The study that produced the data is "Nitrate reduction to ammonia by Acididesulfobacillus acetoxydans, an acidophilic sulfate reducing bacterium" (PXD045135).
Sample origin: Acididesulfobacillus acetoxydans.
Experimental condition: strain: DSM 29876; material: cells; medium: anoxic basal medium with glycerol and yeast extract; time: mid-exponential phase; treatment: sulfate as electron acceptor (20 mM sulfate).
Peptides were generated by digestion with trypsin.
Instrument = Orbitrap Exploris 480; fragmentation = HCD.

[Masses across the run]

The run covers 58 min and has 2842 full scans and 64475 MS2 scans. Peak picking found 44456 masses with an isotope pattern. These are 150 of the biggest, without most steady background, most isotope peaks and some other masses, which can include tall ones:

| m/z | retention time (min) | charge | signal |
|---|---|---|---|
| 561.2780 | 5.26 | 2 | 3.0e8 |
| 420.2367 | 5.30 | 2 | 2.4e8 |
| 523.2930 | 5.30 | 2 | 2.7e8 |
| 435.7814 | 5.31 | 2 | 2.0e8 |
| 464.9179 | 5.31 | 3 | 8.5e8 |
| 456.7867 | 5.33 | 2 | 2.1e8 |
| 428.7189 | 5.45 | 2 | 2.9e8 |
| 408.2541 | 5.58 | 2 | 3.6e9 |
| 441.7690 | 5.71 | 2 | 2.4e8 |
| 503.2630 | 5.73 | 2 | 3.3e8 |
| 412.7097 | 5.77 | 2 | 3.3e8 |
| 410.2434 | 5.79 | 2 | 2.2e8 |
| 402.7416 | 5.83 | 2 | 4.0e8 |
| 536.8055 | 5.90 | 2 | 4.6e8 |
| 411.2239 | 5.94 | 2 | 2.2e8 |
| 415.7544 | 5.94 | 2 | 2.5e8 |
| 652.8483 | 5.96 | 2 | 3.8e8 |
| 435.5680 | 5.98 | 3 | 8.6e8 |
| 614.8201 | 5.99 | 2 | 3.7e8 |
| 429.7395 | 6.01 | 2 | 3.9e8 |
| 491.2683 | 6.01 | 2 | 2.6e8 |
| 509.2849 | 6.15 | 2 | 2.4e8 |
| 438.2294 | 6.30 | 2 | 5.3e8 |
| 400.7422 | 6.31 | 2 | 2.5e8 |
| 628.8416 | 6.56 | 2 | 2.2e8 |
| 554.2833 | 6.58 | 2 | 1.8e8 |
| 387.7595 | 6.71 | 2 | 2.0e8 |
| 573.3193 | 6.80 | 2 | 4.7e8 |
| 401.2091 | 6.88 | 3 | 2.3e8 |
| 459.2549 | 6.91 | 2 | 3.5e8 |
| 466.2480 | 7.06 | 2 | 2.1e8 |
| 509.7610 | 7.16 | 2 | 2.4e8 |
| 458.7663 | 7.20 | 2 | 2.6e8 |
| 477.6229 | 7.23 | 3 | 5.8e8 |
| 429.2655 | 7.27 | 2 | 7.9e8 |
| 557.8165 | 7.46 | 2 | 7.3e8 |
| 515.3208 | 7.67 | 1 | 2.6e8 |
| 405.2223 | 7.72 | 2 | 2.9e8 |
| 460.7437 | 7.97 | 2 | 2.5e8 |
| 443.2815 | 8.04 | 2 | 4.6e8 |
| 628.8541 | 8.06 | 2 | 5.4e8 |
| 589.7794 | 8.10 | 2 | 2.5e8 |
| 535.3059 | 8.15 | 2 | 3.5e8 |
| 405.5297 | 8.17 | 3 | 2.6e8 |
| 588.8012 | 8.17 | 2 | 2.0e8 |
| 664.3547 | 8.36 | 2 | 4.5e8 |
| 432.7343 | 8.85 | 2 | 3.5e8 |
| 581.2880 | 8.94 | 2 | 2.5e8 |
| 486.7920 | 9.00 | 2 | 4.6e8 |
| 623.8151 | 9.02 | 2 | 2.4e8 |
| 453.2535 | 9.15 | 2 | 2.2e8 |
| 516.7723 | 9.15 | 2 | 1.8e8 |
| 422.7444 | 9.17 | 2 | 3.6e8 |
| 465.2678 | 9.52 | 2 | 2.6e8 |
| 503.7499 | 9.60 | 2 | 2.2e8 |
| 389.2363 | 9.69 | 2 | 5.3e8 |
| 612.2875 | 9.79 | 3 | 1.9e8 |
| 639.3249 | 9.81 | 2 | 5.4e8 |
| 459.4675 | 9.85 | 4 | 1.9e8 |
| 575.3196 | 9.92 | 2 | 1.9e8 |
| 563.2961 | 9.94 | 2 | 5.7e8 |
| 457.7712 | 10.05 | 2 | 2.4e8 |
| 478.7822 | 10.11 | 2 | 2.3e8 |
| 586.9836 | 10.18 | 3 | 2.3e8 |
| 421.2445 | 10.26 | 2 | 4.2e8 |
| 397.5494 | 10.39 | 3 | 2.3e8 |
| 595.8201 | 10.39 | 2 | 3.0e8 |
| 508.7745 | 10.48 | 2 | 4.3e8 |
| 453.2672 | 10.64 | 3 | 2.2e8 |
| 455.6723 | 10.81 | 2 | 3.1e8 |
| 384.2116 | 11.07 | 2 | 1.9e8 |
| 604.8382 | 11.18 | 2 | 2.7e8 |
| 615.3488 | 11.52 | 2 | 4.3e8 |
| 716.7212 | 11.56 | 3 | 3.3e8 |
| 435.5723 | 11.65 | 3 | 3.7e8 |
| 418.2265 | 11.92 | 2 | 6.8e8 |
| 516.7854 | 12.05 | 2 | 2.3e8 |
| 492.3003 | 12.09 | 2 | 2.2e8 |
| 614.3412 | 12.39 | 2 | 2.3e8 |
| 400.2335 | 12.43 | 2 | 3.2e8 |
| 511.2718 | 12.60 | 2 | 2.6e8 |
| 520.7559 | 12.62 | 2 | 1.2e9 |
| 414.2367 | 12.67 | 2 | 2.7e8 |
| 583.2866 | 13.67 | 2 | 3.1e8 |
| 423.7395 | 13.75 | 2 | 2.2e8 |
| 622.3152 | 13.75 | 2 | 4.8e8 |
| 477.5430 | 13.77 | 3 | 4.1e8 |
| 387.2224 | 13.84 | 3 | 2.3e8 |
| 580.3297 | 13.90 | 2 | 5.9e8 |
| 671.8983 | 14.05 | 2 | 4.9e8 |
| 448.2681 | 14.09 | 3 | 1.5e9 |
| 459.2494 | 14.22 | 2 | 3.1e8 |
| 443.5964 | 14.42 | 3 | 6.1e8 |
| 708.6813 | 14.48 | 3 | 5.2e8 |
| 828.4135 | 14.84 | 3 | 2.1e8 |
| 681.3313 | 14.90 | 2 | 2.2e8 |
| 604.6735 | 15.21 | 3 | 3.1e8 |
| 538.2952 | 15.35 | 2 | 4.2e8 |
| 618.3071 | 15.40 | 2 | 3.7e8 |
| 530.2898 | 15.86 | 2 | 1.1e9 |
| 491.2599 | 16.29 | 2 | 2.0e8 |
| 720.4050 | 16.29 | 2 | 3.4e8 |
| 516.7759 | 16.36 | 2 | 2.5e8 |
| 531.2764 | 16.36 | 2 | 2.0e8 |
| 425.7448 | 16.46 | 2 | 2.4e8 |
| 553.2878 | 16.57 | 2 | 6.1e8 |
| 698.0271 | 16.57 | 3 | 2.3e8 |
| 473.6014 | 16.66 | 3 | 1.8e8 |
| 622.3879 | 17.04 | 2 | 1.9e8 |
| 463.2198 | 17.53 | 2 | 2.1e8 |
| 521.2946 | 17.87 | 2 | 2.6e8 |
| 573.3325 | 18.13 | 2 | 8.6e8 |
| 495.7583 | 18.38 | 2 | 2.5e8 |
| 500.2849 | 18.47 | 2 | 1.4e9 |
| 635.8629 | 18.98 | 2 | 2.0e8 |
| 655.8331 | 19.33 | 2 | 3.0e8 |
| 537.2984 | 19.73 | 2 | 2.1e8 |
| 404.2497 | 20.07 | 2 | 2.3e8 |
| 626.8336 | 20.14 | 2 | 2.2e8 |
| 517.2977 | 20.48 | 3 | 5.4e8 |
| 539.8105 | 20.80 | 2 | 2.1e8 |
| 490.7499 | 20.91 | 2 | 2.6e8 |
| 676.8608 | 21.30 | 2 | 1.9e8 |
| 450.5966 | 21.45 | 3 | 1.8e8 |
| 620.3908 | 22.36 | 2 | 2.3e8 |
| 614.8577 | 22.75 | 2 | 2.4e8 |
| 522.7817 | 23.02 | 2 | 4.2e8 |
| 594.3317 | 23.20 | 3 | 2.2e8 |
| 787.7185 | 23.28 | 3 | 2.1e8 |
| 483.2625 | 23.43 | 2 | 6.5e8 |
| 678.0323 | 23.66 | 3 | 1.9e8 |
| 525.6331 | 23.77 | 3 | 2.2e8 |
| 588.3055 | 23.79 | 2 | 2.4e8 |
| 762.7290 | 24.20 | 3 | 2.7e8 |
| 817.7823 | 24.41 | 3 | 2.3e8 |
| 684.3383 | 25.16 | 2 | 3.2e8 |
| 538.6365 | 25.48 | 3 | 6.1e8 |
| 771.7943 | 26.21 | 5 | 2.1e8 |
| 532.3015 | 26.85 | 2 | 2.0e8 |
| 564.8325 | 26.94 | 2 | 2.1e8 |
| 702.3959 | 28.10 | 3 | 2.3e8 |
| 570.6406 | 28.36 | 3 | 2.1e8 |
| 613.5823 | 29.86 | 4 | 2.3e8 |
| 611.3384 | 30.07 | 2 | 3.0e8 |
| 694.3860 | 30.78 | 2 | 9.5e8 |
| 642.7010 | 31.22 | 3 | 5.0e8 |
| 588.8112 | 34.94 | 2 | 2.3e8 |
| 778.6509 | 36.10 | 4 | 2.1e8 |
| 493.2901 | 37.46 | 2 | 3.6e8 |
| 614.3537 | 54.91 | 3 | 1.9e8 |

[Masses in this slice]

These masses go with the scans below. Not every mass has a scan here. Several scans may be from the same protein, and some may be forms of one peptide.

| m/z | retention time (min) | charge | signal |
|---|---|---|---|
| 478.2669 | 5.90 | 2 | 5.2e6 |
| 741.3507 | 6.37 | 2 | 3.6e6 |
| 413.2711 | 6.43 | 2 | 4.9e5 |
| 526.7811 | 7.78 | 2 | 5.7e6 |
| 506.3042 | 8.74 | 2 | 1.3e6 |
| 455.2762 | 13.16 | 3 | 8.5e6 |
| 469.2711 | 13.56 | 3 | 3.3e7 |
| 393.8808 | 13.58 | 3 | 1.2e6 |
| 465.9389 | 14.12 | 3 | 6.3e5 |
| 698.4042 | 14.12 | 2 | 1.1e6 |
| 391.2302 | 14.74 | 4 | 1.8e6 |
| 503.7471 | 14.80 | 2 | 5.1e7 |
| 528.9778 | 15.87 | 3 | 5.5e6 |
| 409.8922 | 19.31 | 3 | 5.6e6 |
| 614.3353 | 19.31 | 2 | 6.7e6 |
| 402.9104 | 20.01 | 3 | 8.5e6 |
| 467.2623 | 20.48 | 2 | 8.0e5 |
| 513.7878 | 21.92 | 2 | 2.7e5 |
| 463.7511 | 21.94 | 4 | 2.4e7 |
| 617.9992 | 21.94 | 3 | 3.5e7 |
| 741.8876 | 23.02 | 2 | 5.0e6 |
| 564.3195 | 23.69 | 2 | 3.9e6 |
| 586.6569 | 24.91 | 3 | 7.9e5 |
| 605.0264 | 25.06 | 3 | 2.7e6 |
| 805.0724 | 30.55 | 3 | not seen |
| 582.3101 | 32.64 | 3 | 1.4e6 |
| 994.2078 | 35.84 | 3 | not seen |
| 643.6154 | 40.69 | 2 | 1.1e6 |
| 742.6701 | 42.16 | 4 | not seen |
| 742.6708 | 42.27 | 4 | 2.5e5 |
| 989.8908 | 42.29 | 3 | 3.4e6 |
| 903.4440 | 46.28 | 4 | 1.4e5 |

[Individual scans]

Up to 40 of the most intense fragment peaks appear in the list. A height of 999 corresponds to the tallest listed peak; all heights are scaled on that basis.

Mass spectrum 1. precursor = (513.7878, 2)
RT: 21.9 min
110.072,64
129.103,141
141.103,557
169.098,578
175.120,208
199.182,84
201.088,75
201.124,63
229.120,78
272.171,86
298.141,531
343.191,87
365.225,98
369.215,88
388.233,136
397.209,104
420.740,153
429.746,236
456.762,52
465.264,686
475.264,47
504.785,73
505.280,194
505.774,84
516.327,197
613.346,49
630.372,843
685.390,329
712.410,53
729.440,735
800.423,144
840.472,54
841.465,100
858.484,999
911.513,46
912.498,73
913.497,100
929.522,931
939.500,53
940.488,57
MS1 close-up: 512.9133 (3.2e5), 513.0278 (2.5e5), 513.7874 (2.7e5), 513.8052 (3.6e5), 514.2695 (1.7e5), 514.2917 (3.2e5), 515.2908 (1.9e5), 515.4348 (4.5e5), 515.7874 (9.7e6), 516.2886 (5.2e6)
Annotation: a2+ at 141.103 | b2+ at 169.098 | y1+ at 175.120 | internal AE at 201.088 | internal EV-CO at 201.124 | internal EV at 229.120 | b3+ at 298.141 | y6++ at 365.225 | a4+ at 369.215 | y3+ at 388.233 | b4+ at 397.209 | y7-H2O++ at 420.740 | y7++ at 429.746 | y8++ at 465.264 | precursor-H2O++ at 504.785 | precursor-NH3++ at 505.280 | y4+ at 516.327 | y5-NH3+ at 613.346 | y5+ at 630.372 | y6-NH3+ at 712.410 | y6+ at 729.440 | y7-H2O+ at 840.472 | y7-NH3+ at 841.465 | y7+ at 858.484 | y8-H2O+ at 911.513 | y8-NH3+ at 912.498 | y8+ at 929.522
Putative peptide: PAEVNKNVR
Estimated confidence: fairly high
Also possible: n/a
Protein: Acetolactate synthase (DEACI_2360, A0A8S0VX83)

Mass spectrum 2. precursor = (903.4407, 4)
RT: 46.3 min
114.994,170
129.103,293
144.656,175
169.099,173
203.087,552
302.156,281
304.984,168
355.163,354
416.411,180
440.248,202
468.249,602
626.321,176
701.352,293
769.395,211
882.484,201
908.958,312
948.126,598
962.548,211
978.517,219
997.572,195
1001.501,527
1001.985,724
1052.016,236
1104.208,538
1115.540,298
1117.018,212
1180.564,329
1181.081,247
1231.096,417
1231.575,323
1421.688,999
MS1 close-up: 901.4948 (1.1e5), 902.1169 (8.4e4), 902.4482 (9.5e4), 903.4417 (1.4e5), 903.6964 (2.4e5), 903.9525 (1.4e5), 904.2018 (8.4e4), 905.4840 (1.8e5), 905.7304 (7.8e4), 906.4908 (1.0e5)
Annotation: y1-H2O+ at 129.103 | b2+ at 203.087 | b3+ at 302.156 | internal PAEG at 355.163 | internal PAEGI at 468.249 | b8+ at 769.395 | y25+++ at 948.126 | y19++ at 1115.540 | y25++ at 1421.688
Putative peptide: MAVPAEGIPGDLTEEVGEYAYAKMEEAVRVEEK
Estimated confidence: low
Also possible: n/a
Protein: Polyribonucleotide nucleotidyltransferase (pnp, A0A8S0WH99), if the peptide is right

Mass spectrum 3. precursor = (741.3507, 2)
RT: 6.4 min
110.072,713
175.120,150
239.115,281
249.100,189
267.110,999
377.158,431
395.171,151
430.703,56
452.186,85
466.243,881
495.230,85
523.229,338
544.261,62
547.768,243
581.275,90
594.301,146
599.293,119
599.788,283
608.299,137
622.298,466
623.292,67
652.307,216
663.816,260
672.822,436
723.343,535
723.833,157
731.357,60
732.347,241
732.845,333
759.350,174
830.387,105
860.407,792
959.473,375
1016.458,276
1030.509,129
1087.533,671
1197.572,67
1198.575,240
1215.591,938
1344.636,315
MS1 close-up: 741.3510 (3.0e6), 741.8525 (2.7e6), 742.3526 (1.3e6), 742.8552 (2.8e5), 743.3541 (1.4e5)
Annotation: Imm-H at 110.072 | y1+ at 175.120 | a2+ at 239.115 | b2-H2O+ at 249.100 | b2+ at 267.110 | b3-H2O+ at 377.158 | b3+ at 395.171 | y8++ at 430.703 | b4+ at 452.186 | y4+ at 466.243 | a5+ at 495.230 | b5+ at 523.229 | y5+ at 581.275 | a6+ at 594.301 | y12-H2O++ at 599.293 | y12-NH3++ at 599.788 | y12++ at 608.299 | b6+ at 622.298 | y6+ at 652.307 | y13-H2O++ at 663.816 | y13++ at 672.822 | y7+ at 723.343 | a7+ at 731.357 | precursor-H2O++ at 732.347 | precursor-NH3++ at 732.845 | b7+ at 759.350 | b8+ at 830.387 | y8+ at 860.407 | y9+ at 959.473 | b10+ at 1016.458 | y10+ at 1030.509 | y11+ at 1087.533 | y12-H2O+ at 1197.572 | y12-NH3+ at 1198.575 | y12+ at 1215.591 | y13+ at 1344.636
Putative peptide: HEQGAVHAADGYAR
Estimated confidence: high
Also possible: n/a
Protein: Acetolactate synthase (DEACI_2360, A0A8S0VX83)

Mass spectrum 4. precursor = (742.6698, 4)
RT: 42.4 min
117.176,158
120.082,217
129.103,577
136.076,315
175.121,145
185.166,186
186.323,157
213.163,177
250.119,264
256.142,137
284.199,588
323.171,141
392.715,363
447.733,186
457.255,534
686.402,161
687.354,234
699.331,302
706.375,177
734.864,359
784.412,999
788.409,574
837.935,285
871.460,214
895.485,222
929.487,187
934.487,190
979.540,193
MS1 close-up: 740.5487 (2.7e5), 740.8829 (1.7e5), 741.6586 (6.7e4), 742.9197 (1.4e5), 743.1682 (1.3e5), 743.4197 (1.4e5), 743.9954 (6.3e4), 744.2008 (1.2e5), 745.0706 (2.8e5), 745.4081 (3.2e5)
Annotation: y1+ at 175.121 | a2+ at 185.166 | b2+ at 213.163 | b3+ at 284.199 | y8++ at 392.715 | y5+ at 457.255 | y7+ at 687.354 | y8+ at 784.412 | y26+++ at 895.485 | y10-NH3+ at 979.540
Putative peptide: VLALPGPAVLEVRIPSDEDVLPMVPGGAR
Estimated confidence: low
Also possible: n/a
Protein: Acetolactate synthase (DEACI_2360, A0A8S0VX83), if the peptide is right

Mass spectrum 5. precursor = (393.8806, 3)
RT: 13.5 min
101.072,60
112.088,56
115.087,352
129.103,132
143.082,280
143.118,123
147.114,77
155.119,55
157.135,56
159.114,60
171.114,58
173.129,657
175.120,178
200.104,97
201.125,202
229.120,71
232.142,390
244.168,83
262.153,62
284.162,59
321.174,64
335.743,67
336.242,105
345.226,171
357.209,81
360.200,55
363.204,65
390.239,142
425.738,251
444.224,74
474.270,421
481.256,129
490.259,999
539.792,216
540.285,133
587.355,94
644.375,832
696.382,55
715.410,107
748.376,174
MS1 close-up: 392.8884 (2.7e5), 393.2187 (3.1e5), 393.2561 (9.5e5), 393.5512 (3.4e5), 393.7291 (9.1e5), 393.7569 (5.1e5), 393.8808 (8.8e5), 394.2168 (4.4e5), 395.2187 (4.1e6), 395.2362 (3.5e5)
Annotation: Imm-R-NH3 at 112.088 | a2+ at 173.129 | y1+ at 175.120 | b2+ at 201.125 | internal VE at 229.120 | y2+ at 232.142 | y7+++ at 284.162 | y6++ at 357.209 | b6-NH3++ at 360.200 | y7++ at 425.738 | y4+ at 444.224 | y8-H2O++ at 481.256 | y8++ at 490.259 | y9++ at 539.792 | y6-NH3+ at 696.382
Putative peptide: TVEHIRPDGR
Estimated confidence: high
Also possible: n/a
Protein: Polyribonucleotide nucleotidyltransferase (pnp, A0A8S0WH99)

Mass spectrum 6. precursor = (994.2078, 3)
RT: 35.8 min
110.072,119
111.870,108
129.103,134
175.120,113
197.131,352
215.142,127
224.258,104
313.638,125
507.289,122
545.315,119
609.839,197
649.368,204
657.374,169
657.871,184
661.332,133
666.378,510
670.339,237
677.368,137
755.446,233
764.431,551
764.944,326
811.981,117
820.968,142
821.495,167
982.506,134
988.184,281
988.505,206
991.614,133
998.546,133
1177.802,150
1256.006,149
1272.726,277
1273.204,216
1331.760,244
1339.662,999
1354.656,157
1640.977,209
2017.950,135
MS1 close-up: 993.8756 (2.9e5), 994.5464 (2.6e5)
Annotation: Imm-H at 110.072 | y1+ at 175.120 | internal PV at 197.131 | a2+ at 215.142 | b12++ at 609.839 | y5+ at 649.368 | b13-H2O++ at 657.374 | b13-NH3++ at 657.871 | y11-H2O++ at 661.332 | b13++ at 666.378 | y11++ at 670.339 | b15-H2O++ at 755.446 | b15++ at 764.431 | b16-H2O++ at 811.981 | b16++ at 820.968 | precursor-NH3+++ at 988.184 | y8+ at 998.546 | b13+ at 1331.760 | y11+ at 1339.662 | b16+ at 1640.977
Putative peptide: EIGHGALAERALLPVIPDETTFPYTIR selected as M+1
Estimated confidence: fairly high
Also possible: n/a
Protein: Polyribonucleotide nucleotidyltransferase (pnp, A0A8S0WH99)

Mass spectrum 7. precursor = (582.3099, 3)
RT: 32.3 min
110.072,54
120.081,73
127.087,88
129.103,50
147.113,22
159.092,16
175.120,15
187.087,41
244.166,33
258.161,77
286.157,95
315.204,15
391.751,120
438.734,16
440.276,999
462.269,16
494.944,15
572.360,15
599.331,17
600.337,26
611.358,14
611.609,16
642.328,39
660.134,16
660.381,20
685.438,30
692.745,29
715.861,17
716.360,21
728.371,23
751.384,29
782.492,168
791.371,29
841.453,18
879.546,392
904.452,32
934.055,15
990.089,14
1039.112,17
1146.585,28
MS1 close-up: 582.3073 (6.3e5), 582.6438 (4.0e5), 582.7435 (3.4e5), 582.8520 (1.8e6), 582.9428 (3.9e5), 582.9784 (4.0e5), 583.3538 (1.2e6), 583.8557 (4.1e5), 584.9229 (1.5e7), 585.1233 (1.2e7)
Annotation: Imm-H at 110.072 | Imm-F at 120.081 | y1-H2O+ at 129.103 | y1+ at 147.113 | y2+ at 244.166 | y3+ at 315.204 | y4+ at 462.269 | y13+++ at 494.944 | y5+ at 599.331 | b11++ at 642.328 | b12++ at 715.861 | b12++ M+1 at 716.360 | y6+ at 728.371 | b13++ at 751.384 | b7+ at 791.371 | y7+ at 841.453 | b8+ at 904.452 | b10+ at 1146.585
Putative peptide: FDDRVTGLLEHFAPK
Estimated confidence: high
Also possible: n/a
Protein: Acetolactate synthase (DEACI_2360, A0A8S0VX83)

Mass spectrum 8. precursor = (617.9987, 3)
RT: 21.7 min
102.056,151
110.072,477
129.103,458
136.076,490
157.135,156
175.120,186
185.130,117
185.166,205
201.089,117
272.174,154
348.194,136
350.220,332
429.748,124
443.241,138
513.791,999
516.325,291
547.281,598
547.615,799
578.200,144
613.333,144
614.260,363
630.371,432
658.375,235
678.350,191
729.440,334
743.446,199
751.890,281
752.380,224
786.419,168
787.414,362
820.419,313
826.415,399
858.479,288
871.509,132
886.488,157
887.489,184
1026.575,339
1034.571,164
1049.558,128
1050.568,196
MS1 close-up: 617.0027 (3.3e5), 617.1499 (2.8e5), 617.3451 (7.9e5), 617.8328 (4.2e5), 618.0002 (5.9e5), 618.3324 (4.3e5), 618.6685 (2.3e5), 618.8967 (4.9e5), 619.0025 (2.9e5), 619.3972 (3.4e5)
Compared with scan 1, the neutral mass is about 825.41 Da heavier. The peaks in common include scan 1's y1+, y4+, y5+, y6+, y7+ and y7++.
Annotation: Imm-E at 102.056 | Imm-H at 110.072 | y1+ at 175.120 | a2+ at 185.166 | internal AE at 201.089 | b3+ at 350.220 | y7++ at 429.748 | y9++ at 513.791 | y4+ at 516.325 | y14+++ at 547.281 | y14+++ M+1 at 547.615 | y5+ at 630.371 | y12++ at 678.350 | y6+ at 729.440 | y13++ at 751.890 | y14++ at 820.419 | b7+ at 826.415 | y7+ at 858.479 | y9+ at 1026.575
Putative peptide: VIHFDVDPAEVNKNVR
Estimated confidence: high
Also possible: n/a
Protein: Acetolactate synthase (DEACI_2360, A0A8S0VX83)

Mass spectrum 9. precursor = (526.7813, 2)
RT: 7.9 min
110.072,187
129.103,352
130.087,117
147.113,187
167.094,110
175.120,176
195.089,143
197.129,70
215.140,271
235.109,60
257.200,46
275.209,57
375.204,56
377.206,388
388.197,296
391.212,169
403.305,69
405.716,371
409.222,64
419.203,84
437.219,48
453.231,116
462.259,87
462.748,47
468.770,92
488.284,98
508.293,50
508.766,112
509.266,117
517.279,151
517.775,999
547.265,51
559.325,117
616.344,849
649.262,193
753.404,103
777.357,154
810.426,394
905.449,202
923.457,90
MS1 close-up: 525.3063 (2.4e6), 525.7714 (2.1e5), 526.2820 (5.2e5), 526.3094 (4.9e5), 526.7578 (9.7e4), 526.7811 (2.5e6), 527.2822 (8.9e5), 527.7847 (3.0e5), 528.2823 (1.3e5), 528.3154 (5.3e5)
Annotation: Imm-H at 110.072 | internal GH-CO at 167.094 | y1+ at 175.120 | internal GH at 195.089 | a2+ at 215.140 | y3+ at 375.204 | y7++ at 377.206 | y8++ at 405.716 | a4+ at 409.222 | b4-H2O+ at 419.203 | b4+ at 437.219 | y9++ at 462.259 | y4+ at 488.284 | precursor-H2O++ at 517.775 | b6-H2O+ at 547.265 | y5+ at 559.325 | y6+ at 616.344 | y7+ at 753.404 | y8+ at 810.426
Putative peptide: EIGHGALAER
Estimated confidence: high
Also possible: n/a
Protein: Polyribonucleotide nucleotidyltransferase (pnp, A0A8S0WH99)

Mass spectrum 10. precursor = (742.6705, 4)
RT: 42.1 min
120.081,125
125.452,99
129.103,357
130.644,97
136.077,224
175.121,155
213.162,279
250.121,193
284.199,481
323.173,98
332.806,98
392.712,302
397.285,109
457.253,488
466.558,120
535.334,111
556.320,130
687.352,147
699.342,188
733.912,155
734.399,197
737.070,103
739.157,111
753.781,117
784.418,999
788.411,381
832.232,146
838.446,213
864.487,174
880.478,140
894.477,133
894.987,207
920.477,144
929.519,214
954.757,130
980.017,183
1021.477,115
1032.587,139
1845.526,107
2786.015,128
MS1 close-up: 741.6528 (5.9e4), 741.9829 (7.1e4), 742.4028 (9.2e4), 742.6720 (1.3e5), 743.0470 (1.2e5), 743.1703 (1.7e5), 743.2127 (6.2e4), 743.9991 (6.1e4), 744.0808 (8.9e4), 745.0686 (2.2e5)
Annotation: y1+ at 175.121 | b2+ at 213.162 | b3+ at 284.199 | internal PGPA at 323.173 | y8++ at 392.712 | b4+ at 397.285 | y5+ at 457.253 | y6+ at 556.320 | y7+ at 687.352 | y8+ at 784.418 | y9-NH3+ at 880.478
Putative peptide: VLALPGPAVLEVRIPSDEDVLPMVPGGAR
Estimated confidence: fairly high
Also possible: n/a
Protein: Acetolactate synthase (DEACI_2360, A0A8S0VX83)

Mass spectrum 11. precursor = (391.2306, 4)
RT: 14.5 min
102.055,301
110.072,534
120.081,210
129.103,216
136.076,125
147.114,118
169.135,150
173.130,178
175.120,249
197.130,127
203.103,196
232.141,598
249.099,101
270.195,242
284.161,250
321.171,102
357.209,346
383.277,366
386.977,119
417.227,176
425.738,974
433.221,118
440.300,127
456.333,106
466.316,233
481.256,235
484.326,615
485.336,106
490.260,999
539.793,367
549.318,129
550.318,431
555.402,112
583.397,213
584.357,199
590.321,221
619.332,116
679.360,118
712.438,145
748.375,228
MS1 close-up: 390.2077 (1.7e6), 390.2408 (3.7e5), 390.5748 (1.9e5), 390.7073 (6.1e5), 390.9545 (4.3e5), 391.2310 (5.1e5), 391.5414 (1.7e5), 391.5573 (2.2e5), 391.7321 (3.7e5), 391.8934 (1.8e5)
Relative to scan 5, this peptide measures about 382.27 Da heavier. The peaks in common include that scan's y1+, y2+, y6++, y7++, y7+++, y8++ and y9++. Shifted by that mass: that scan's b2+ to 583.397 (b5+ here).
Annotation: Imm-E at 102.055 | Imm-H at 110.072 | y1+ at 175.120 | y2+ at 232.141 | b2+ at 270.195 | y7+++ at 284.161 | y6++ at 357.209 | b3+ at 383.277 | precursor-NH3++++ at 386.977 | y7-NH3++ at 417.227 | y7++ at 425.738 | a4+ at 456.333 | b4-H2O+ at 466.316 | y8-H2O++ at 481.256 | b4+ at 484.326 | y8++ at 490.260 | y9++ at 539.793 | a5+ at 555.402 | b5+ at 583.397 | y10++ at 590.321 | b6+ at 712.438
Putative peptide: RLITVEHIRPDGR
Estimated confidence: high
Also possible: n/a
Protein: Polyribonucleotide nucleotidyltransferase (pnp, A0A8S0WH99)

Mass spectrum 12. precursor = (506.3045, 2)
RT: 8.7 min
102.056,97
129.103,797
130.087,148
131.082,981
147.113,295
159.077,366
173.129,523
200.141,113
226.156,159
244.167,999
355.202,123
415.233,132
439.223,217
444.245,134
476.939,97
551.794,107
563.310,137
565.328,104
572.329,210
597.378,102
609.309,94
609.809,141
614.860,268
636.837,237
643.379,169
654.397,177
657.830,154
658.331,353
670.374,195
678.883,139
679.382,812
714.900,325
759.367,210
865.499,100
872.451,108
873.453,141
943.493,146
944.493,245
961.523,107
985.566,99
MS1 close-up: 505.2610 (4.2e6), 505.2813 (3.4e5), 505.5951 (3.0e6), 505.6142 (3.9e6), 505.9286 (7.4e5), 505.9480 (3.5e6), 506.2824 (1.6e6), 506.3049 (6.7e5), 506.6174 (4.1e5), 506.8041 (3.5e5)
Annotation: y1-H2O+ at 129.103 | y1-NH3+ at 130.087 | y1+ at 147.113 | y5+ at 415.233 | b5+ at 597.378 | b6+ at 654.397 | b9+ at 865.499
Putative peptide: IRDVIGPGGK
Estimated confidence: fairly high
Also possible: n/a
Protein: Polyribonucleotide nucleotidyltransferase (pnp, A0A8S0WH99)
Another precursor seems to contribute: SAEVRESIAKAEPK, 3+, precursor 505.61. Ions: b2+ at 159.077 | y2+ at 244.167 | y4+ at 444.245 | y6+ at 643.379 | b7+ at 759.367 | b8+ at 872.451 | b9+ at 943.493

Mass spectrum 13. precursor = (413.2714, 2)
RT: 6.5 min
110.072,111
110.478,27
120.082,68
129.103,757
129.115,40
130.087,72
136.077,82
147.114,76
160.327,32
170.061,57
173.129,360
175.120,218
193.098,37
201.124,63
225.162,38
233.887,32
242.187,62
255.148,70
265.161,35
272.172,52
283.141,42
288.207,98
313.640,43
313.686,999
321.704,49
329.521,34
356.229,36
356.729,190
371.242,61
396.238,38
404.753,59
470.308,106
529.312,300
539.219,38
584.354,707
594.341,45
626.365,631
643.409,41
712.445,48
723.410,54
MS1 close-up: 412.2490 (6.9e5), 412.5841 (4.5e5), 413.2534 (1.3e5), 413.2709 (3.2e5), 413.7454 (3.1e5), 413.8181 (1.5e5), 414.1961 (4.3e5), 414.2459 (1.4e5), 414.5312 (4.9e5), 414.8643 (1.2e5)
Annotation: Imm-R at 129.115 | y1+ at 175.120 | b2-NH3+ at 225.162 | b2+ at 242.187 | y2-NH3+ at 255.148 | y2+ at 272.172 | b3+ at 356.229 | y6++ at 356.729 | y3+ at 371.242 | precursor-NH3++ at 404.753 | y4+ at 470.308 | y5+ at 584.354 | y6+ at 712.445
Putative peptide: IKNVVPR
Estimated confidence: high
Also possible: n/a
Protein: Enolase (eno, A0A8S0WXD0)

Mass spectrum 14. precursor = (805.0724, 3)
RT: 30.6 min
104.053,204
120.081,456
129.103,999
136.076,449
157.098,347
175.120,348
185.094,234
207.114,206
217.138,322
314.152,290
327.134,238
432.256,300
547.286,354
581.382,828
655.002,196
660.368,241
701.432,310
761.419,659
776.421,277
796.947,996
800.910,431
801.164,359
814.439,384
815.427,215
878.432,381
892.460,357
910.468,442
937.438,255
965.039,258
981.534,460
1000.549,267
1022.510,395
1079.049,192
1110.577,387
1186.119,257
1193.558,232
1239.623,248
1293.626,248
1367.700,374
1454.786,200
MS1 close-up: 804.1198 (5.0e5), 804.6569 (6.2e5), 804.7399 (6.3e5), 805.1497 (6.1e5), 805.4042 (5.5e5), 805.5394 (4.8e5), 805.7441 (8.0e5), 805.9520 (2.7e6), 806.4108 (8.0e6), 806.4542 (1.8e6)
Annotation: Imm-M at 104.053 | Imm-Y at 136.076 | y1+ at 175.120 | y8+ at 878.432 | b11+ at 1193.558
Putative peptide: GYRPLYAGDEAVLEPVM[Oxidation]AAMSR selected as M+1
Estimated confidence: very low
Also possible: GYRPLYAGDEAVLEPVMAAM[Oxidation]SR selected as M+1, very low
Protein: Acetolactate synthase (DEACI_2360, A0A8S0VX83), if the peptide is right

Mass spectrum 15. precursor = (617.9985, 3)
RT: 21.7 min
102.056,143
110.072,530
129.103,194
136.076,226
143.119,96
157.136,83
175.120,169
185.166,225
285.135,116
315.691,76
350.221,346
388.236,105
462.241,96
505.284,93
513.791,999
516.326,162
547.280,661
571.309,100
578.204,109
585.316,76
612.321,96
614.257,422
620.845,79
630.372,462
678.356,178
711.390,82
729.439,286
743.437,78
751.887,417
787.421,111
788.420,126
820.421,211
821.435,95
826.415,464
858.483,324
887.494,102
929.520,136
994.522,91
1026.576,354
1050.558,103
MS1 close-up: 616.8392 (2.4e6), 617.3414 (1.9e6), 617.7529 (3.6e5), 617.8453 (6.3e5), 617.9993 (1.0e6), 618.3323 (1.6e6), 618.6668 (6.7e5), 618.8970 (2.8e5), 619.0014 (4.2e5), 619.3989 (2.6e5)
Same precursor as scan 8 and at about the same time. Shared peaks include that scan's y6+, y7+, y9+, y9++, y12++, y13++, y14++ and y14+++.
Annotation: Imm-E at 102.056 | Imm-H at 110.072 | y1+ at 175.120 | a2+ at 185.166 | internal HF at 285.135 | y5++ at 315.691 | b3+ at 350.221 | y3+ at 388.236 | b8++ at 462.241 | y9-NH3++ at 505.284 | y9++ at 513.791 | y4+ at 516.326 | y14+++ at 547.280 | y10++ at 571.309 | b5+ at 612.321 | y11++ at 620.845 | y5+ at 630.372 | y12++ at 678.356 | b6+ at 711.390 | y6+ at 729.439 | y13++ at 751.887 | y14++ at 820.421 | b7+ at 826.415 | y7+ at 858.483 | y8+ at 929.520 | b9+ at 994.522 | y9+ at 1026.576
Putative peptide: VIHFDVDPAEVNKNVR
Estimated confidence: high
Also possible: n/a
Protein: Acetolactate synthase (DEACI_2360, A0A8S0VX83)

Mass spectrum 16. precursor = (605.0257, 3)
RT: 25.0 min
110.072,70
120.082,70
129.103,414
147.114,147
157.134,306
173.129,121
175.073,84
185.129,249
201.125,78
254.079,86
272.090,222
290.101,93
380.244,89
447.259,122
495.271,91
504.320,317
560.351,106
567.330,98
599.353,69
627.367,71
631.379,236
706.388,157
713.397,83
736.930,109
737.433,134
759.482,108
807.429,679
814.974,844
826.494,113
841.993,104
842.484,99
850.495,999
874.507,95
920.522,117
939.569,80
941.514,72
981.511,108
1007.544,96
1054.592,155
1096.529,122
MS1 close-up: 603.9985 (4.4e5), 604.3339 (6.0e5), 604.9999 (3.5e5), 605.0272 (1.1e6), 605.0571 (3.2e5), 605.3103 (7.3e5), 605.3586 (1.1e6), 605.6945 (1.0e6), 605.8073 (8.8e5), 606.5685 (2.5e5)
Annotation: y1-H2O+ at 129.103 | y1+ at 147.114 | a2+ at 157.134 | b2+ at 185.129 | y2-NH3+ at 201.125 | y7++ at 380.244 | y4+ at 447.259 | y5+ at 560.351 | b6-NH3+ at 567.330 | precursor-NH3+++ at 599.353 | b12++ at 627.367 | y6+ at 631.379 | b7+ at 713.397 | y13++ at 736.930 | y13++ M+1 at 737.433 | y7+ at 759.482 | y15++ at 814.974 | y16++ at 850.495 | y8+ at 874.507 | b9+ at 939.569 | b10+ at 1054.592
Putative peptide: IAGVSREILDKALTQAK
Estimated confidence: high
Also possible: n/a
Protein: Polyribonucleotide nucleotidyltransferase (pnp, A0A8S0WH99)
Another precursor seems to contribute: DSSITSDPFIK, 2+, precursor 605.31. Ions: b3+ at 290.101 | y4+ at 504.320 | y7+ at 807.429 | y9+ at 1007.544

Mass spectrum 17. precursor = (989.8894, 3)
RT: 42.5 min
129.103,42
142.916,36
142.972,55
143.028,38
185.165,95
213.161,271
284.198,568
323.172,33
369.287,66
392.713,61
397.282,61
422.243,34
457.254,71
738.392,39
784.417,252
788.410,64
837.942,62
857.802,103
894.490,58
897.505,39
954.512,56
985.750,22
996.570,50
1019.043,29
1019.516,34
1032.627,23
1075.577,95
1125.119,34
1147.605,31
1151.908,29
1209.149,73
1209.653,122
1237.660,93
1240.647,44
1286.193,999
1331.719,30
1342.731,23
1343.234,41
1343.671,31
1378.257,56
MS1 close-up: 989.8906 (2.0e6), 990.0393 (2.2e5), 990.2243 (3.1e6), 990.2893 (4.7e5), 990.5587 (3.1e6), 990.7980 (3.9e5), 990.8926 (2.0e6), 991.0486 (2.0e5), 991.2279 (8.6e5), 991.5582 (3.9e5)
The same neutral mass as scan 10, at another charge and at about the same time. Recurring here: scan 10's b2+, b3+, b4+, y5+, y8+ and y8++.
Annotation: a2+ at 185.165 | b2+ at 213.161 | b3+ at 284.198 | internal PGPA at 323.172 | a4+ at 369.287 | y8++ at 392.713 | b4+ at 397.282 | internal PGPAV at 422.243 | y5+ at 457.254 | y8+ at 784.417 | y9+ at 897.505 | y18++ at 954.512 | y10+ at 996.570 | y19++ at 1019.043 | y20++ at 1075.577 | y21++ at 1125.119 | y23++ at 1209.149 | y23++ M+1 at 1209.653 | y24++ at 1237.660 | y12+ at 1240.647 | y25++ at 1286.193 | y26++ at 1342.731 | y26++ M+1 at 1343.234 | y27++ at 1378.257
Putative peptide: VLALPGPAVLEVRIPSDEDVLPMVPGGAR
Estimated confidence: high
Also possible: n/a
Protein: Acetolactate synthase (DEACI_2360, A0A8S0VX83)

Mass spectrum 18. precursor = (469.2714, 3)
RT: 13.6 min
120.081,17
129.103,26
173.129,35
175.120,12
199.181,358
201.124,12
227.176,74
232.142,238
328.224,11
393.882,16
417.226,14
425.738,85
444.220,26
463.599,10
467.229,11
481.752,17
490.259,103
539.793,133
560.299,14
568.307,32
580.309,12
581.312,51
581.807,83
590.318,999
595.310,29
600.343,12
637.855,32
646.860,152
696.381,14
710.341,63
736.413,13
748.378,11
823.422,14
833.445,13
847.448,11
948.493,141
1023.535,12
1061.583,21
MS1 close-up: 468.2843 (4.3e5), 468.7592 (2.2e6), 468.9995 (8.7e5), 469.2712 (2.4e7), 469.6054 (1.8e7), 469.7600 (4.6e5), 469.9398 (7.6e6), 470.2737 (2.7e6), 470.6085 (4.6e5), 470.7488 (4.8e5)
Relative to scan 11, the neutral mass is about 156.10 Da lighter. Recurring here: scan 11's y1+, y2+, y7++, y8++, y9++ and y10++. Shifted by that mass: scan 11's b3+ to 227.176 (b2+ here), b4+ to 328.224 (b3+ here).
Annotation: internal TV-CO at 173.129 | y1+ at 175.120 | a2+ at 199.181 | internal TV at 201.124 | b2+ at 227.176 | y2+ at 232.142 | b3+ at 328.224 | y10+++ at 393.882 | y7-NH3++ at 417.226 | y7++ at 425.738 | y4+ at 444.220 | precursor-NH3+++ at 463.599 | internal TVEH at 467.229 | y8++ at 490.259 | y9++ at 539.793 | y10-H2O++ at 581.312 | y10-NH3++ at 581.807 | y10++ at 590.318 | y11-H2O++ at 637.855 | y11++ at 646.860 | y6-NH3+ at 696.381 | y7-NH3+ at 833.445
Putative peptide: LITVEHIRPDGR
Estimated confidence: high
Also possible: n/a
Protein: Polyribonucleotide nucleotidyltransferase (pnp, A0A8S0WH99)

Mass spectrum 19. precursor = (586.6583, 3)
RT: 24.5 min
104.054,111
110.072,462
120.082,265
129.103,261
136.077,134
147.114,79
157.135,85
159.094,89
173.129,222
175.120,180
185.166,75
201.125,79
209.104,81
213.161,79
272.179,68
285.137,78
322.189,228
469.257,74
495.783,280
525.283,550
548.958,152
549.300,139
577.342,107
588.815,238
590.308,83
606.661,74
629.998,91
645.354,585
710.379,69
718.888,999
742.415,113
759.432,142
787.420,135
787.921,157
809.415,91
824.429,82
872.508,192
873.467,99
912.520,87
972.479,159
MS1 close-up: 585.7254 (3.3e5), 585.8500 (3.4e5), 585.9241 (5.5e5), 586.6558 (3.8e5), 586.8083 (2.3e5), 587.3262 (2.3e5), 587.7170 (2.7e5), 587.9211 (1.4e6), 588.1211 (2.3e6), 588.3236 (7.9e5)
Annotation: Imm-H at 110.072 | Imm-F at 120.082 | a2+ at 157.135 | y1+ at 175.120 | internal AH at 209.104 | internal HF at 285.137 | b3+ at 322.189 | b4+ at 469.257 | y8++ at 495.783 | y13+++ at 525.283 | y14+++ at 548.958 | y10++ at 588.815 | y11++ at 645.354 | y12-NH3++ at 710.379 | y12++ at 718.888 | y13++ at 787.420 | y13++ M+1 at 787.921
Putative peptide: LAHFIGEFRQEALAR
Estimated confidence: fairly high
Also possible: n/a
Protein: Polyribonucleotide nucleotidyltransferase (pnp, A0A8S0WH99)

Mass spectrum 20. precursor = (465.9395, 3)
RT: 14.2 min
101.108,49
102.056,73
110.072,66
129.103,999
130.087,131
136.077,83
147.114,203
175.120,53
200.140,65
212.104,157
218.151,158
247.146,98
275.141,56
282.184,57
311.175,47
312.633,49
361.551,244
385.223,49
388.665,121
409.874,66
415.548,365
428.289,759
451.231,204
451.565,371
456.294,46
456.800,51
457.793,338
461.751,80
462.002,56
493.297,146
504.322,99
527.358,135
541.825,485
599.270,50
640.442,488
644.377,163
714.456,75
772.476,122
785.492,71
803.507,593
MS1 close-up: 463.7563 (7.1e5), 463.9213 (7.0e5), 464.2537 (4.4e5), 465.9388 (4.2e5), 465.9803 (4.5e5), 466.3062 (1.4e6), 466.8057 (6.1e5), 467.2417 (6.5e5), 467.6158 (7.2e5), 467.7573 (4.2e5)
Annotation: Imm-K at 101.108 | a1+ at 102.056 | y1-H2O+ at 129.103 | y1-NH3+ at 130.087 | y1+ at 147.114 | y11+++ at 361.551 | y10++ at 493.297 | y11++ at 541.825 | y7+ at 644.377 | y8+ at 772.476
Putative peptide: EALPNVKGAQAGLK
Estimated confidence: fairly high
Also possible: n/a
Protein: Polyribonucleotide nucleotidyltransferase (pnp, A0A8S0WH99)
Another precursor seems to contribute: KYLVPLAK, 2+, precursor 466.30. Ions: y2+ at 218.151 | y4+ at 428.289 | b4+ at 504.322 | y5+ at 527.358 | y6+ at 640.442 | b6+ at 714.456 | b7+ at 785.492 | y7+ at 803.507

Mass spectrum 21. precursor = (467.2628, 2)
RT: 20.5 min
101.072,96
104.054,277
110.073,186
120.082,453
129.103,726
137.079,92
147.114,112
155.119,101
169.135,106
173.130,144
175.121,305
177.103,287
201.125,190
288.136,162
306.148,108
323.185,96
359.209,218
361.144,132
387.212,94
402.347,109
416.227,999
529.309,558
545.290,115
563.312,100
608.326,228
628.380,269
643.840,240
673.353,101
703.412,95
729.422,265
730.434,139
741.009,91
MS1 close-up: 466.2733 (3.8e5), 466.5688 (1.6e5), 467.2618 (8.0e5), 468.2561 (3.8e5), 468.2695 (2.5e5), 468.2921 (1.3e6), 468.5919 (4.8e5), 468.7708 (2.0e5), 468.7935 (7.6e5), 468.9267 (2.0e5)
Annotation: Imm-F at 120.082 | internal TV-CO at 173.130 | y1+ at 175.121 | a2+ at 177.103 | internal TV at 201.125 | b3-H2O+ at 288.136 | b3+ at 306.148 | y4+ at 416.227 | y5+ at 529.309 | y6+ at 628.380 | y7+ at 729.422
Putative peptide: GFTVIPSGR
Estimated confidence: fairly high
Also possible: n/a
Protein: Enolase (eno, A0A8S0WXD0)

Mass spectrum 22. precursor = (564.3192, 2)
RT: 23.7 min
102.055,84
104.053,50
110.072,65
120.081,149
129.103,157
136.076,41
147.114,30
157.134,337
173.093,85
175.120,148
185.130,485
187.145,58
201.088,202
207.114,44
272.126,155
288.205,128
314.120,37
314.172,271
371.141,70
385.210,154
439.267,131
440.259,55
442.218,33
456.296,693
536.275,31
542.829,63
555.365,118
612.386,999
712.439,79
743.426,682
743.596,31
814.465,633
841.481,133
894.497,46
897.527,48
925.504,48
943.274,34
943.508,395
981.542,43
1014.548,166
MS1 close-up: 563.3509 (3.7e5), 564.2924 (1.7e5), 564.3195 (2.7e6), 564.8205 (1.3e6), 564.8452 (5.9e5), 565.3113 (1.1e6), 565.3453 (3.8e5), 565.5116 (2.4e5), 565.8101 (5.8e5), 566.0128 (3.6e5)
Annotation: Imm-E at 102.055 | Imm-M at 104.053 | a2+ at 157.134 | internal AE-CO at 173.093 | y1+ at 175.120 | b2+ at 185.130 | internal AE at 201.088 | internal AEA at 272.126 | y2+ at 288.205 | b3+ at 314.172 | b4+ at 385.210 | y4-NH3+ at 439.267 | y4+ at 456.296 | y5+ at 555.365 | y6+ at 612.386 | y7+ at 743.426 | y8+ at 814.465 | y9-H2O+ at 925.504 | y9+ at 943.508 | y10+ at 1014.548
Putative peptide: LAEAMGVPALR
Estimated confidence: high
Also possible: n/a
Protein: Acetolactate synthase (DEACI_2360, A0A8S0VX83)

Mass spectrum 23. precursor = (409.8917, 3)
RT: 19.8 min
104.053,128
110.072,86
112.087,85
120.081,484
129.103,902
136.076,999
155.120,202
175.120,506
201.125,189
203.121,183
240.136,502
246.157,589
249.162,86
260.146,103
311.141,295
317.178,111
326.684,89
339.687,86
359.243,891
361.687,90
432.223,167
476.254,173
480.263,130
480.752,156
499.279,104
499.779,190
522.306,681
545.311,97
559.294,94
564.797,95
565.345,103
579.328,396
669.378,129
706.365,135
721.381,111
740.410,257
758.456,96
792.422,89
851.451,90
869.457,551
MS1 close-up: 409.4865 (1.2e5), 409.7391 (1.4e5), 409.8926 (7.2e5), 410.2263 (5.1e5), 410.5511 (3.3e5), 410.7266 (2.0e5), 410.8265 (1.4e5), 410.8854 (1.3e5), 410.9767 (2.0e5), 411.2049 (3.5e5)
Annotation: Imm-M at 104.053 | Imm-R-NH3 at 112.087 | Imm-F at 120.081 | Imm-Y at 136.076 | y1+ at 175.120 | a2+ at 203.121 | y2+ at 246.157 | internal MK at 260.146 | internal FY at 311.141 | y3+ at 359.243 | internal KEAF at 476.254 | y8++ at 499.279 | y4+ at 522.306 | b5+ at 559.294 | y9++ at 564.797 | y5+ at 669.378 | b6+ at 706.365 | y6+ at 740.410 | y7-H2O+ at 851.451 | y7+ at 869.457
Putative peptide: VMKEAFYIAR
Estimated confidence: high
Also possible: n/a
Protein: Acetolactate synthase (DEACI_2360, A0A8S0VX83)

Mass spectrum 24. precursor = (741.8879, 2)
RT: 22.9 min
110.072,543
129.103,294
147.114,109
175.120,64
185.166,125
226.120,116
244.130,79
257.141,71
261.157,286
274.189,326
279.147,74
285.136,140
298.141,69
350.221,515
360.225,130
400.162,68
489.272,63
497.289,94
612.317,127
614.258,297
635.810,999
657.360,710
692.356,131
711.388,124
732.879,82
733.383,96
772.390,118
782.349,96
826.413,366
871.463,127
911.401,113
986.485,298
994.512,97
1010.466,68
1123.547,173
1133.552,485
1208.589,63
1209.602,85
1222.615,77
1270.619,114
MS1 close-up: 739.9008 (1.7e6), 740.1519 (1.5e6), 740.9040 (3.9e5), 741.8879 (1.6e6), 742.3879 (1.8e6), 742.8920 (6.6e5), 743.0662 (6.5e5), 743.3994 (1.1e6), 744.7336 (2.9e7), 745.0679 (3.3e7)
Compared with scan 15, the neutral mass is about 369.21 Da lighter. Shared peaks include scan 15's b3+, b5+, b6+, b7+ and b9+. Shifted by that mass: scan 15's y4+ to 147.114 (y1+ here), y5+ to 261.157 (y2+ here), y6+ to 360.225 (y3+ here), y7+ to 489.272 (y4+ here), y9+ to 657.360 (y6+ here).
Annotation: Imm-H at 110.072 | y1-H2O+ at 129.103 | y1+ at 147.114 | a2+ at 185.166 | y2-NH3+ at 244.130 | internal HF-CO at 257.141 | y2+ at 261.157 | internal HF at 285.136 | internal PAE at 298.141 | b3+ at 350.221 | y3+ at 360.225 | internal HFD at 400.162 | y4+ at 489.272 | b4+ at 497.289 | b5+ at 612.317 | y11++ at 635.810 | y6+ at 657.360 | y12++ at 692.356 | b6+ at 711.388 | precursor-H2O++ at 732.879 | precursor-H2O++ M+1 at 733.383 | y7+ at 772.390 | b7+ at 826.413 | y8+ at 871.463 | y9+ at 986.485 | b9+ at 994.512 | b10+ at 1123.547 | y10+ at 1133.552 | b11+ at 1222.615 | y11+ at 1270.619
Putative peptide: VIHFDVDPAEVNK
Estimated confidence: high
Also possible: n/a
Protein: Acetolactate synthase (DEACI_2360, A0A8S0VX83)

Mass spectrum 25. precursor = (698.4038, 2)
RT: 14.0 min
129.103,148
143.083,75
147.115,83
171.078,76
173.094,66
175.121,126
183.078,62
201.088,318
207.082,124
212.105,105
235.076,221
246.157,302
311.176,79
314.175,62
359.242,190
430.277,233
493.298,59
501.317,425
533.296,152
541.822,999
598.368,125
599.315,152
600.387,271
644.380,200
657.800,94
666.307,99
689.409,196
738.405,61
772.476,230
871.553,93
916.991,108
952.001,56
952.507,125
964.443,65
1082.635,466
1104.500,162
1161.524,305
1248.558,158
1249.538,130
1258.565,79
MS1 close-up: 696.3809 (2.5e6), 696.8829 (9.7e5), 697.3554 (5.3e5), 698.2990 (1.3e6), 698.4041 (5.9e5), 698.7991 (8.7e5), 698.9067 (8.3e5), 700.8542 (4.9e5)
The same neutral mass as scan 20, in a different charge state and at about the same time. Shared peaks include scan 20's y1+, y7+, y8+, y10++ and y11++.
Annotation: y1-H2O+ at 129.103 | y1+ at 147.115 | a2+ at 173.094 | b2-H2O+ at 183.078 | b2+ at 201.088 | internal PN at 212.105 | internal PNV at 311.176 | b3+ at 314.175 | y10++ at 493.298 | y11++ at 541.822 | y12++ at 598.368 | y7+ at 644.380 | precursor-H2O++ at 689.409 | y8+ at 772.476 | y9+ at 871.553 | y11+ at 1082.635
Putative peptide: EALPNVKGAQAGLK
Estimated confidence: high
Also possible: n/a
Protein: Polyribonucleotide nucleotidyltransferase (pnp, A0A8S0WH99)

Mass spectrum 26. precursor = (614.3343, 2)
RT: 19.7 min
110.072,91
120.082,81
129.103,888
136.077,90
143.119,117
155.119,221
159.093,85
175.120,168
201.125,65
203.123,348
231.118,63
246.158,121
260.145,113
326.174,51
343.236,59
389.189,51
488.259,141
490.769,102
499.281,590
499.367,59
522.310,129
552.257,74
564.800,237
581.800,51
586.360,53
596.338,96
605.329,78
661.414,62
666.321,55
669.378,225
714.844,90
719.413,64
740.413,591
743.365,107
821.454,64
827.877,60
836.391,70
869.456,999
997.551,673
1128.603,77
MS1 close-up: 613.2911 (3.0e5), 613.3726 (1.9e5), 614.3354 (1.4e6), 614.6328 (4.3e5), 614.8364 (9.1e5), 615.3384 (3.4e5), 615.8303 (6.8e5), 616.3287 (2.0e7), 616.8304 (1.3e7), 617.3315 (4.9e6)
Same neutral mass as scan 23, at another charge and at about the same time. Recurring here: that scan's y1+, y2+, y4+, y5+, y6+, y7+, y8++ and y9++.
Annotation: Imm-F at 120.082 | Imm-Y at 136.077 | y1+ at 175.120 | a2+ at 203.123 | b2+ at 231.118 | y2+ at 246.158 | internal MK at 260.145 | internal MKE at 389.189 | b4+ at 488.259 | y8-NH3++ at 490.769 | y8++ at 499.281 | y4+ at 522.310 | y9++ at 564.800 | precursor-H2O++ at 605.329 | y5+ at 669.378 | y6+ at 740.413 | y7+ at 869.456 | y8+ at 997.551 | y9+ at 1128.603
Putative peptide: VMKEAFYIAR
Estimated confidence: high
Also possible: n/a
Protein: Acetolactate synthase (DEACI_2360, A0A8S0VX83)

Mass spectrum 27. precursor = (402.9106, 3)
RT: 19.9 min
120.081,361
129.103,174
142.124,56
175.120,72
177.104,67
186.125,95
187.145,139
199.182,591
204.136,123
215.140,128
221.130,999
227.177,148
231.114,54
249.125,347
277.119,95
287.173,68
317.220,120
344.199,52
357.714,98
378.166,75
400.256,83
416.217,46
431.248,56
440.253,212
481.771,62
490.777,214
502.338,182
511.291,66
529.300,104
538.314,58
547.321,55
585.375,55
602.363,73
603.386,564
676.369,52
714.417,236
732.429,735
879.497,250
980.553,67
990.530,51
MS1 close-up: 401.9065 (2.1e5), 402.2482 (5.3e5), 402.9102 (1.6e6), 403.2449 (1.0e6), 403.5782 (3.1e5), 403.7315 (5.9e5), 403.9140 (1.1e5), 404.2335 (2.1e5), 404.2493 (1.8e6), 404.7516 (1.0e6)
Annotation: Imm-F at 120.081 | y1-H2O+ at 129.103 | y2-H2O+ at 186.125 | internal LT-CO at 187.145 | a2+ at 199.182 | y2+ at 204.136 | internal LT at 215.140 | internal TF-CO at 221.130 | b2+ at 227.177 | internal TF-H2O at 231.114 | internal TF at 249.125 | internal FE at 277.119 | internal TGK at 287.173 | y3+ at 317.220 | y7-H2O++ at 357.714 | internal TFE at 378.166 | internal TGKI at 400.256 | internal ETGK at 416.217 | y8-H2O++ at 431.248 | y8++ at 440.253 | y9-H2O++ at 481.771 | y9++ at 490.777 | y5+ at 502.338 | y10-H2O++ at 538.314 | y10++ at 547.321 | y6-H2O+ at 585.375 | y6+ at 603.386 | y7-H2O+ at 714.417 | y7+ at 732.429 | y8+ at 879.497 | y9+ at 980.553
Putative peptide: ILTFETGKIGK
Estimated confidence: high
Also possible: n/a
Protein: Polyribonucleotide nucleotidyltransferase (pnp, A0A8S0WH99)

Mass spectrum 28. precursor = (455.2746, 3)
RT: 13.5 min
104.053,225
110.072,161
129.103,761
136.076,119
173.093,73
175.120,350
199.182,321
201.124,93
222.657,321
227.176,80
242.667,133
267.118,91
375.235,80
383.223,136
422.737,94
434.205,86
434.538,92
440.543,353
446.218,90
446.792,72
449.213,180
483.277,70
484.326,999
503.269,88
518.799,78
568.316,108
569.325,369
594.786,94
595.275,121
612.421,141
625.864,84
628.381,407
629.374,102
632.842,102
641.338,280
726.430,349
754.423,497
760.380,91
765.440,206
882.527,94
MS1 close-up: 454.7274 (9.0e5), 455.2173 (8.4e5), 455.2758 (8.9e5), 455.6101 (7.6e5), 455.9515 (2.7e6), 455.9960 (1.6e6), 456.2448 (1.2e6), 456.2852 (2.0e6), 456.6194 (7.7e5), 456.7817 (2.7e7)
Annotation: Imm-H at 110.072 | y1+ at 175.120 | a2+ at 199.182 | b2+ at 227.176 | y6++ at 383.223 | y8++ at 483.277 | y9++ at 518.799 | y10++ at 569.325 | y11++ at 625.864 | y5+ at 628.381 | y6+ at 765.440
Putative peptide: IITASIHPDKIR
Estimated confidence: high
Also possible: n/a
Protein: Polyribonucleotide nucleotidyltransferase (pnp, A0A8S0WH99)
Another precursor seems to contribute: GRLEQGLKPVIR, 3+, precursor 455.95. Ions: y4+ at 484.326 | y5+ at 612.421 | b6+ at 641.338 | b7+ at 754.423

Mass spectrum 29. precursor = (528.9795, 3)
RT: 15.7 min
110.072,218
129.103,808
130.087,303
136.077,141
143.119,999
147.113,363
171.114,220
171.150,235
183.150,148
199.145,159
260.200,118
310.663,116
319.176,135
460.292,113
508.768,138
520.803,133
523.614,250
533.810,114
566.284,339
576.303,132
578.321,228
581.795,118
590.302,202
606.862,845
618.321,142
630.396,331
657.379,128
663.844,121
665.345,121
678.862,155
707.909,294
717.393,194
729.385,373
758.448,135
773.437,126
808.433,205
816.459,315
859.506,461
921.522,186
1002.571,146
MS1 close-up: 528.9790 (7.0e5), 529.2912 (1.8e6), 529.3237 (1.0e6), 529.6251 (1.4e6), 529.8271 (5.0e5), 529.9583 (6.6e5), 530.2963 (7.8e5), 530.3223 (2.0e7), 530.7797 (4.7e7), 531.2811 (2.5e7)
Annotation: Imm-H at 110.072 | y1-H2O+ at 129.103 | y1-NH3+ at 130.087 | Imm-Y at 136.077 | a2+ at 143.119 | y1+ at 147.113 | b2+ at 171.114 | y10++ at 606.862 | y11++ at 657.379 | y12++ at 707.909 | y6+ at 773.437 | y8+ at 1002.571
Putative peptide: GITTPITKHNYLVK
Estimated confidence: fairly high
Also possible: n/a
Protein: Acetolactate synthase (DEACI_2360, A0A8S0VX83)

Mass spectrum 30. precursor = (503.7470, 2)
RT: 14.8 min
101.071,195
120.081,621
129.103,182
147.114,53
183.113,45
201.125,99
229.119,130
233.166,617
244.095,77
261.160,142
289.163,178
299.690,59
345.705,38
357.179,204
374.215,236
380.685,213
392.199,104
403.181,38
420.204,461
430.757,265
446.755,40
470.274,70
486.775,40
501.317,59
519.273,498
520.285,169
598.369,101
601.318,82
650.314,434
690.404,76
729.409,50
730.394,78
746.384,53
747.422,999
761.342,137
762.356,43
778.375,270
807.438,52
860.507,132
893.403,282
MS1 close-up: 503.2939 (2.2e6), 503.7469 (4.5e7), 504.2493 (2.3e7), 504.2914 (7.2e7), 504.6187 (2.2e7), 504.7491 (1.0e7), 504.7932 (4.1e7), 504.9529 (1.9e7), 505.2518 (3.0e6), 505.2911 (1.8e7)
Annotation: Imm-Q at 101.071 | a2+ at 201.125 | b2+ at 229.119 | y3+ at 289.163 | b3+ at 357.179 | y4-NH3+ at 403.181 | y4+ at 420.204 | y5+ at 519.273 | y6+ at 650.314 | y7-NH3+ at 761.342 | y7+ at 778.375 | y8+ at 893.403
Putative peptide: LDQMVMGGR
Estimated confidence: high
Also possible: n/a
Protein: Acetolactate synthase (DEACI_2360, A0A8S0VX83)
Another precursor seems to contribute: FLGGIKNMK, 2+, precursor 504.29. Ions: y1+ at 147.114 | b2+ at 261.160 | y3+ at 392.199 | y6+ at 690.404 | y7+ at 747.422 | y8+ at 860.507

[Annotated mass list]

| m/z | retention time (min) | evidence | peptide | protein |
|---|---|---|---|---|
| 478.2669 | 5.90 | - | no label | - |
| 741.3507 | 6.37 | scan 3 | HEQGAVHAADGYAR | Acetolactate synthase (A0A8S0VX83) |
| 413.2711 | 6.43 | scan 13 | IKNVVPR | eno |
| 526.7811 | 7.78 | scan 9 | EIGHGALAER | pnp |
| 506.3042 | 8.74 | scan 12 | IRDVIGPGGK | pnp |
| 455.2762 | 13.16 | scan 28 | IITASIHPDKIR | pnp |
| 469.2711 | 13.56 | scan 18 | LITVEHIRPDGR | pnp |
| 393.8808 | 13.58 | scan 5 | TVEHIRPDGR | pnp |
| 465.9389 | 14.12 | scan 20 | EALPNVKGAQAGLK | pnp |
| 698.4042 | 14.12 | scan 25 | EALPNVKGAQAGLK | pnp |
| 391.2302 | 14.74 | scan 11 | RLITVEHIRPDGR | pnp |
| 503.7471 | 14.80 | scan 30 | LDQMVMGGR | Acetolactate synthase (A0A8S0VX83) |
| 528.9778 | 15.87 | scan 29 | GITTPITKHNYLVK | Acetolactate synthase (A0A8S0VX83) |
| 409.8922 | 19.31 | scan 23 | VMKEAFYIAR | Acetolactate synthase (A0A8S0VX83) |
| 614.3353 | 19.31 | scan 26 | VMKEAFYIAR | Acetolactate synthase (A0A8S0VX83) |
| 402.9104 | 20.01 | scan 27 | ILTFETGKIGK | pnp |
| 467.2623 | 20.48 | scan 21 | GFTVIPSGR | eno |
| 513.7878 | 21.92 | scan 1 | PAEVNKNVR | Acetolactate synthase (A0A8S0VX83) |
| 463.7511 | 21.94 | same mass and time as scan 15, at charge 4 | VIHFDVDPAEVNKNVR | Acetolactate synthase (A0A8S0VX83) |
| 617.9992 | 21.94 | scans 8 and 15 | VIHFDVDPAEVNKNVR | Acetolactate synthase (A0A8S0VX83) |
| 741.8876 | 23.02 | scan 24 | VIHFDVDPAEVNK | Acetolactate synthase (A0A8S0VX83) |
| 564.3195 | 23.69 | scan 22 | LAEAMGVPALR | Acetolactate synthase (A0A8S0VX83) |
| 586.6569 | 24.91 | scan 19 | LAHFIGEFRQEALAR | pnp |
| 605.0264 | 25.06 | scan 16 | IAGVSREILDKALTQAK | pnp |
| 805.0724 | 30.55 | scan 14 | GYRPLYAGDEAVLEPVM[Oxidation]AAMSR selected as M+1 (only a guess) | Acetolactate synthase (A0A8S0VX83), if the peptide is right |
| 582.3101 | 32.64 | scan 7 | FDDRVTGLLEHFAPK | Acetolactate synthase (A0A8S0VX83) |
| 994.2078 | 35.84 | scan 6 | EIGHGALAERALLPVIPDETTFPYTIR selected as M+1 | pnp |
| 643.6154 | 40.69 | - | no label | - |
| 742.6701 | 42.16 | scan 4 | VLALPGPAVLEVRIPSDEDVLPMVPGGAR (uncertain) | Acetolactate synthase (A0A8S0VX83), if the peptide is right |
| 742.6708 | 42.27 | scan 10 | VLALPGPAVLEVRIPSDEDVLPMVPGGAR | Acetolactate synthase (A0A8S0VX83) |
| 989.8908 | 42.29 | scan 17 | VLALPGPAVLEVRIPSDEDVLPMVPGGAR | Acetolactate synthase (A0A8S0VX83) |
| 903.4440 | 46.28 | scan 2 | MAVPAEGIPGDLTEEVGEYAYAKMEEAVRVEEK (uncertain) | pnp, if the peptide is right |

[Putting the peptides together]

- Scans 1, 3, 7, 8, 10, 15, 17, 22, 23, 24, 26, 29 and 30: 10 peptides of Acetolactate synthase (DEACI_2360, A0A8S0VX83). These scans cover residues 48-61, 118-131, 139-148, 279-293, 296-311, 503-513 and 527-564 of its 564 residues. Scans 4 and 14 may belong here too.
- Scans 5, 6, 9, 11, 12, 16, 18, 19, 20, 25, 27 and 28: 11 peptides of Polyribonucleotide nucleotidyltransferase (pnp, A0A8S0WH99). These scans cover residues 16-26, 216-230, 312-324, 405-431, 516-532, 560-579 and 702-715 of its 718 residues. Scan 2 may belong here too.
- Scans 13 and 21: 2 peptides of Enolase (eno, A0A8S0WXD0). These scans cover residues 4-10 and 355-363 of its 427 residues.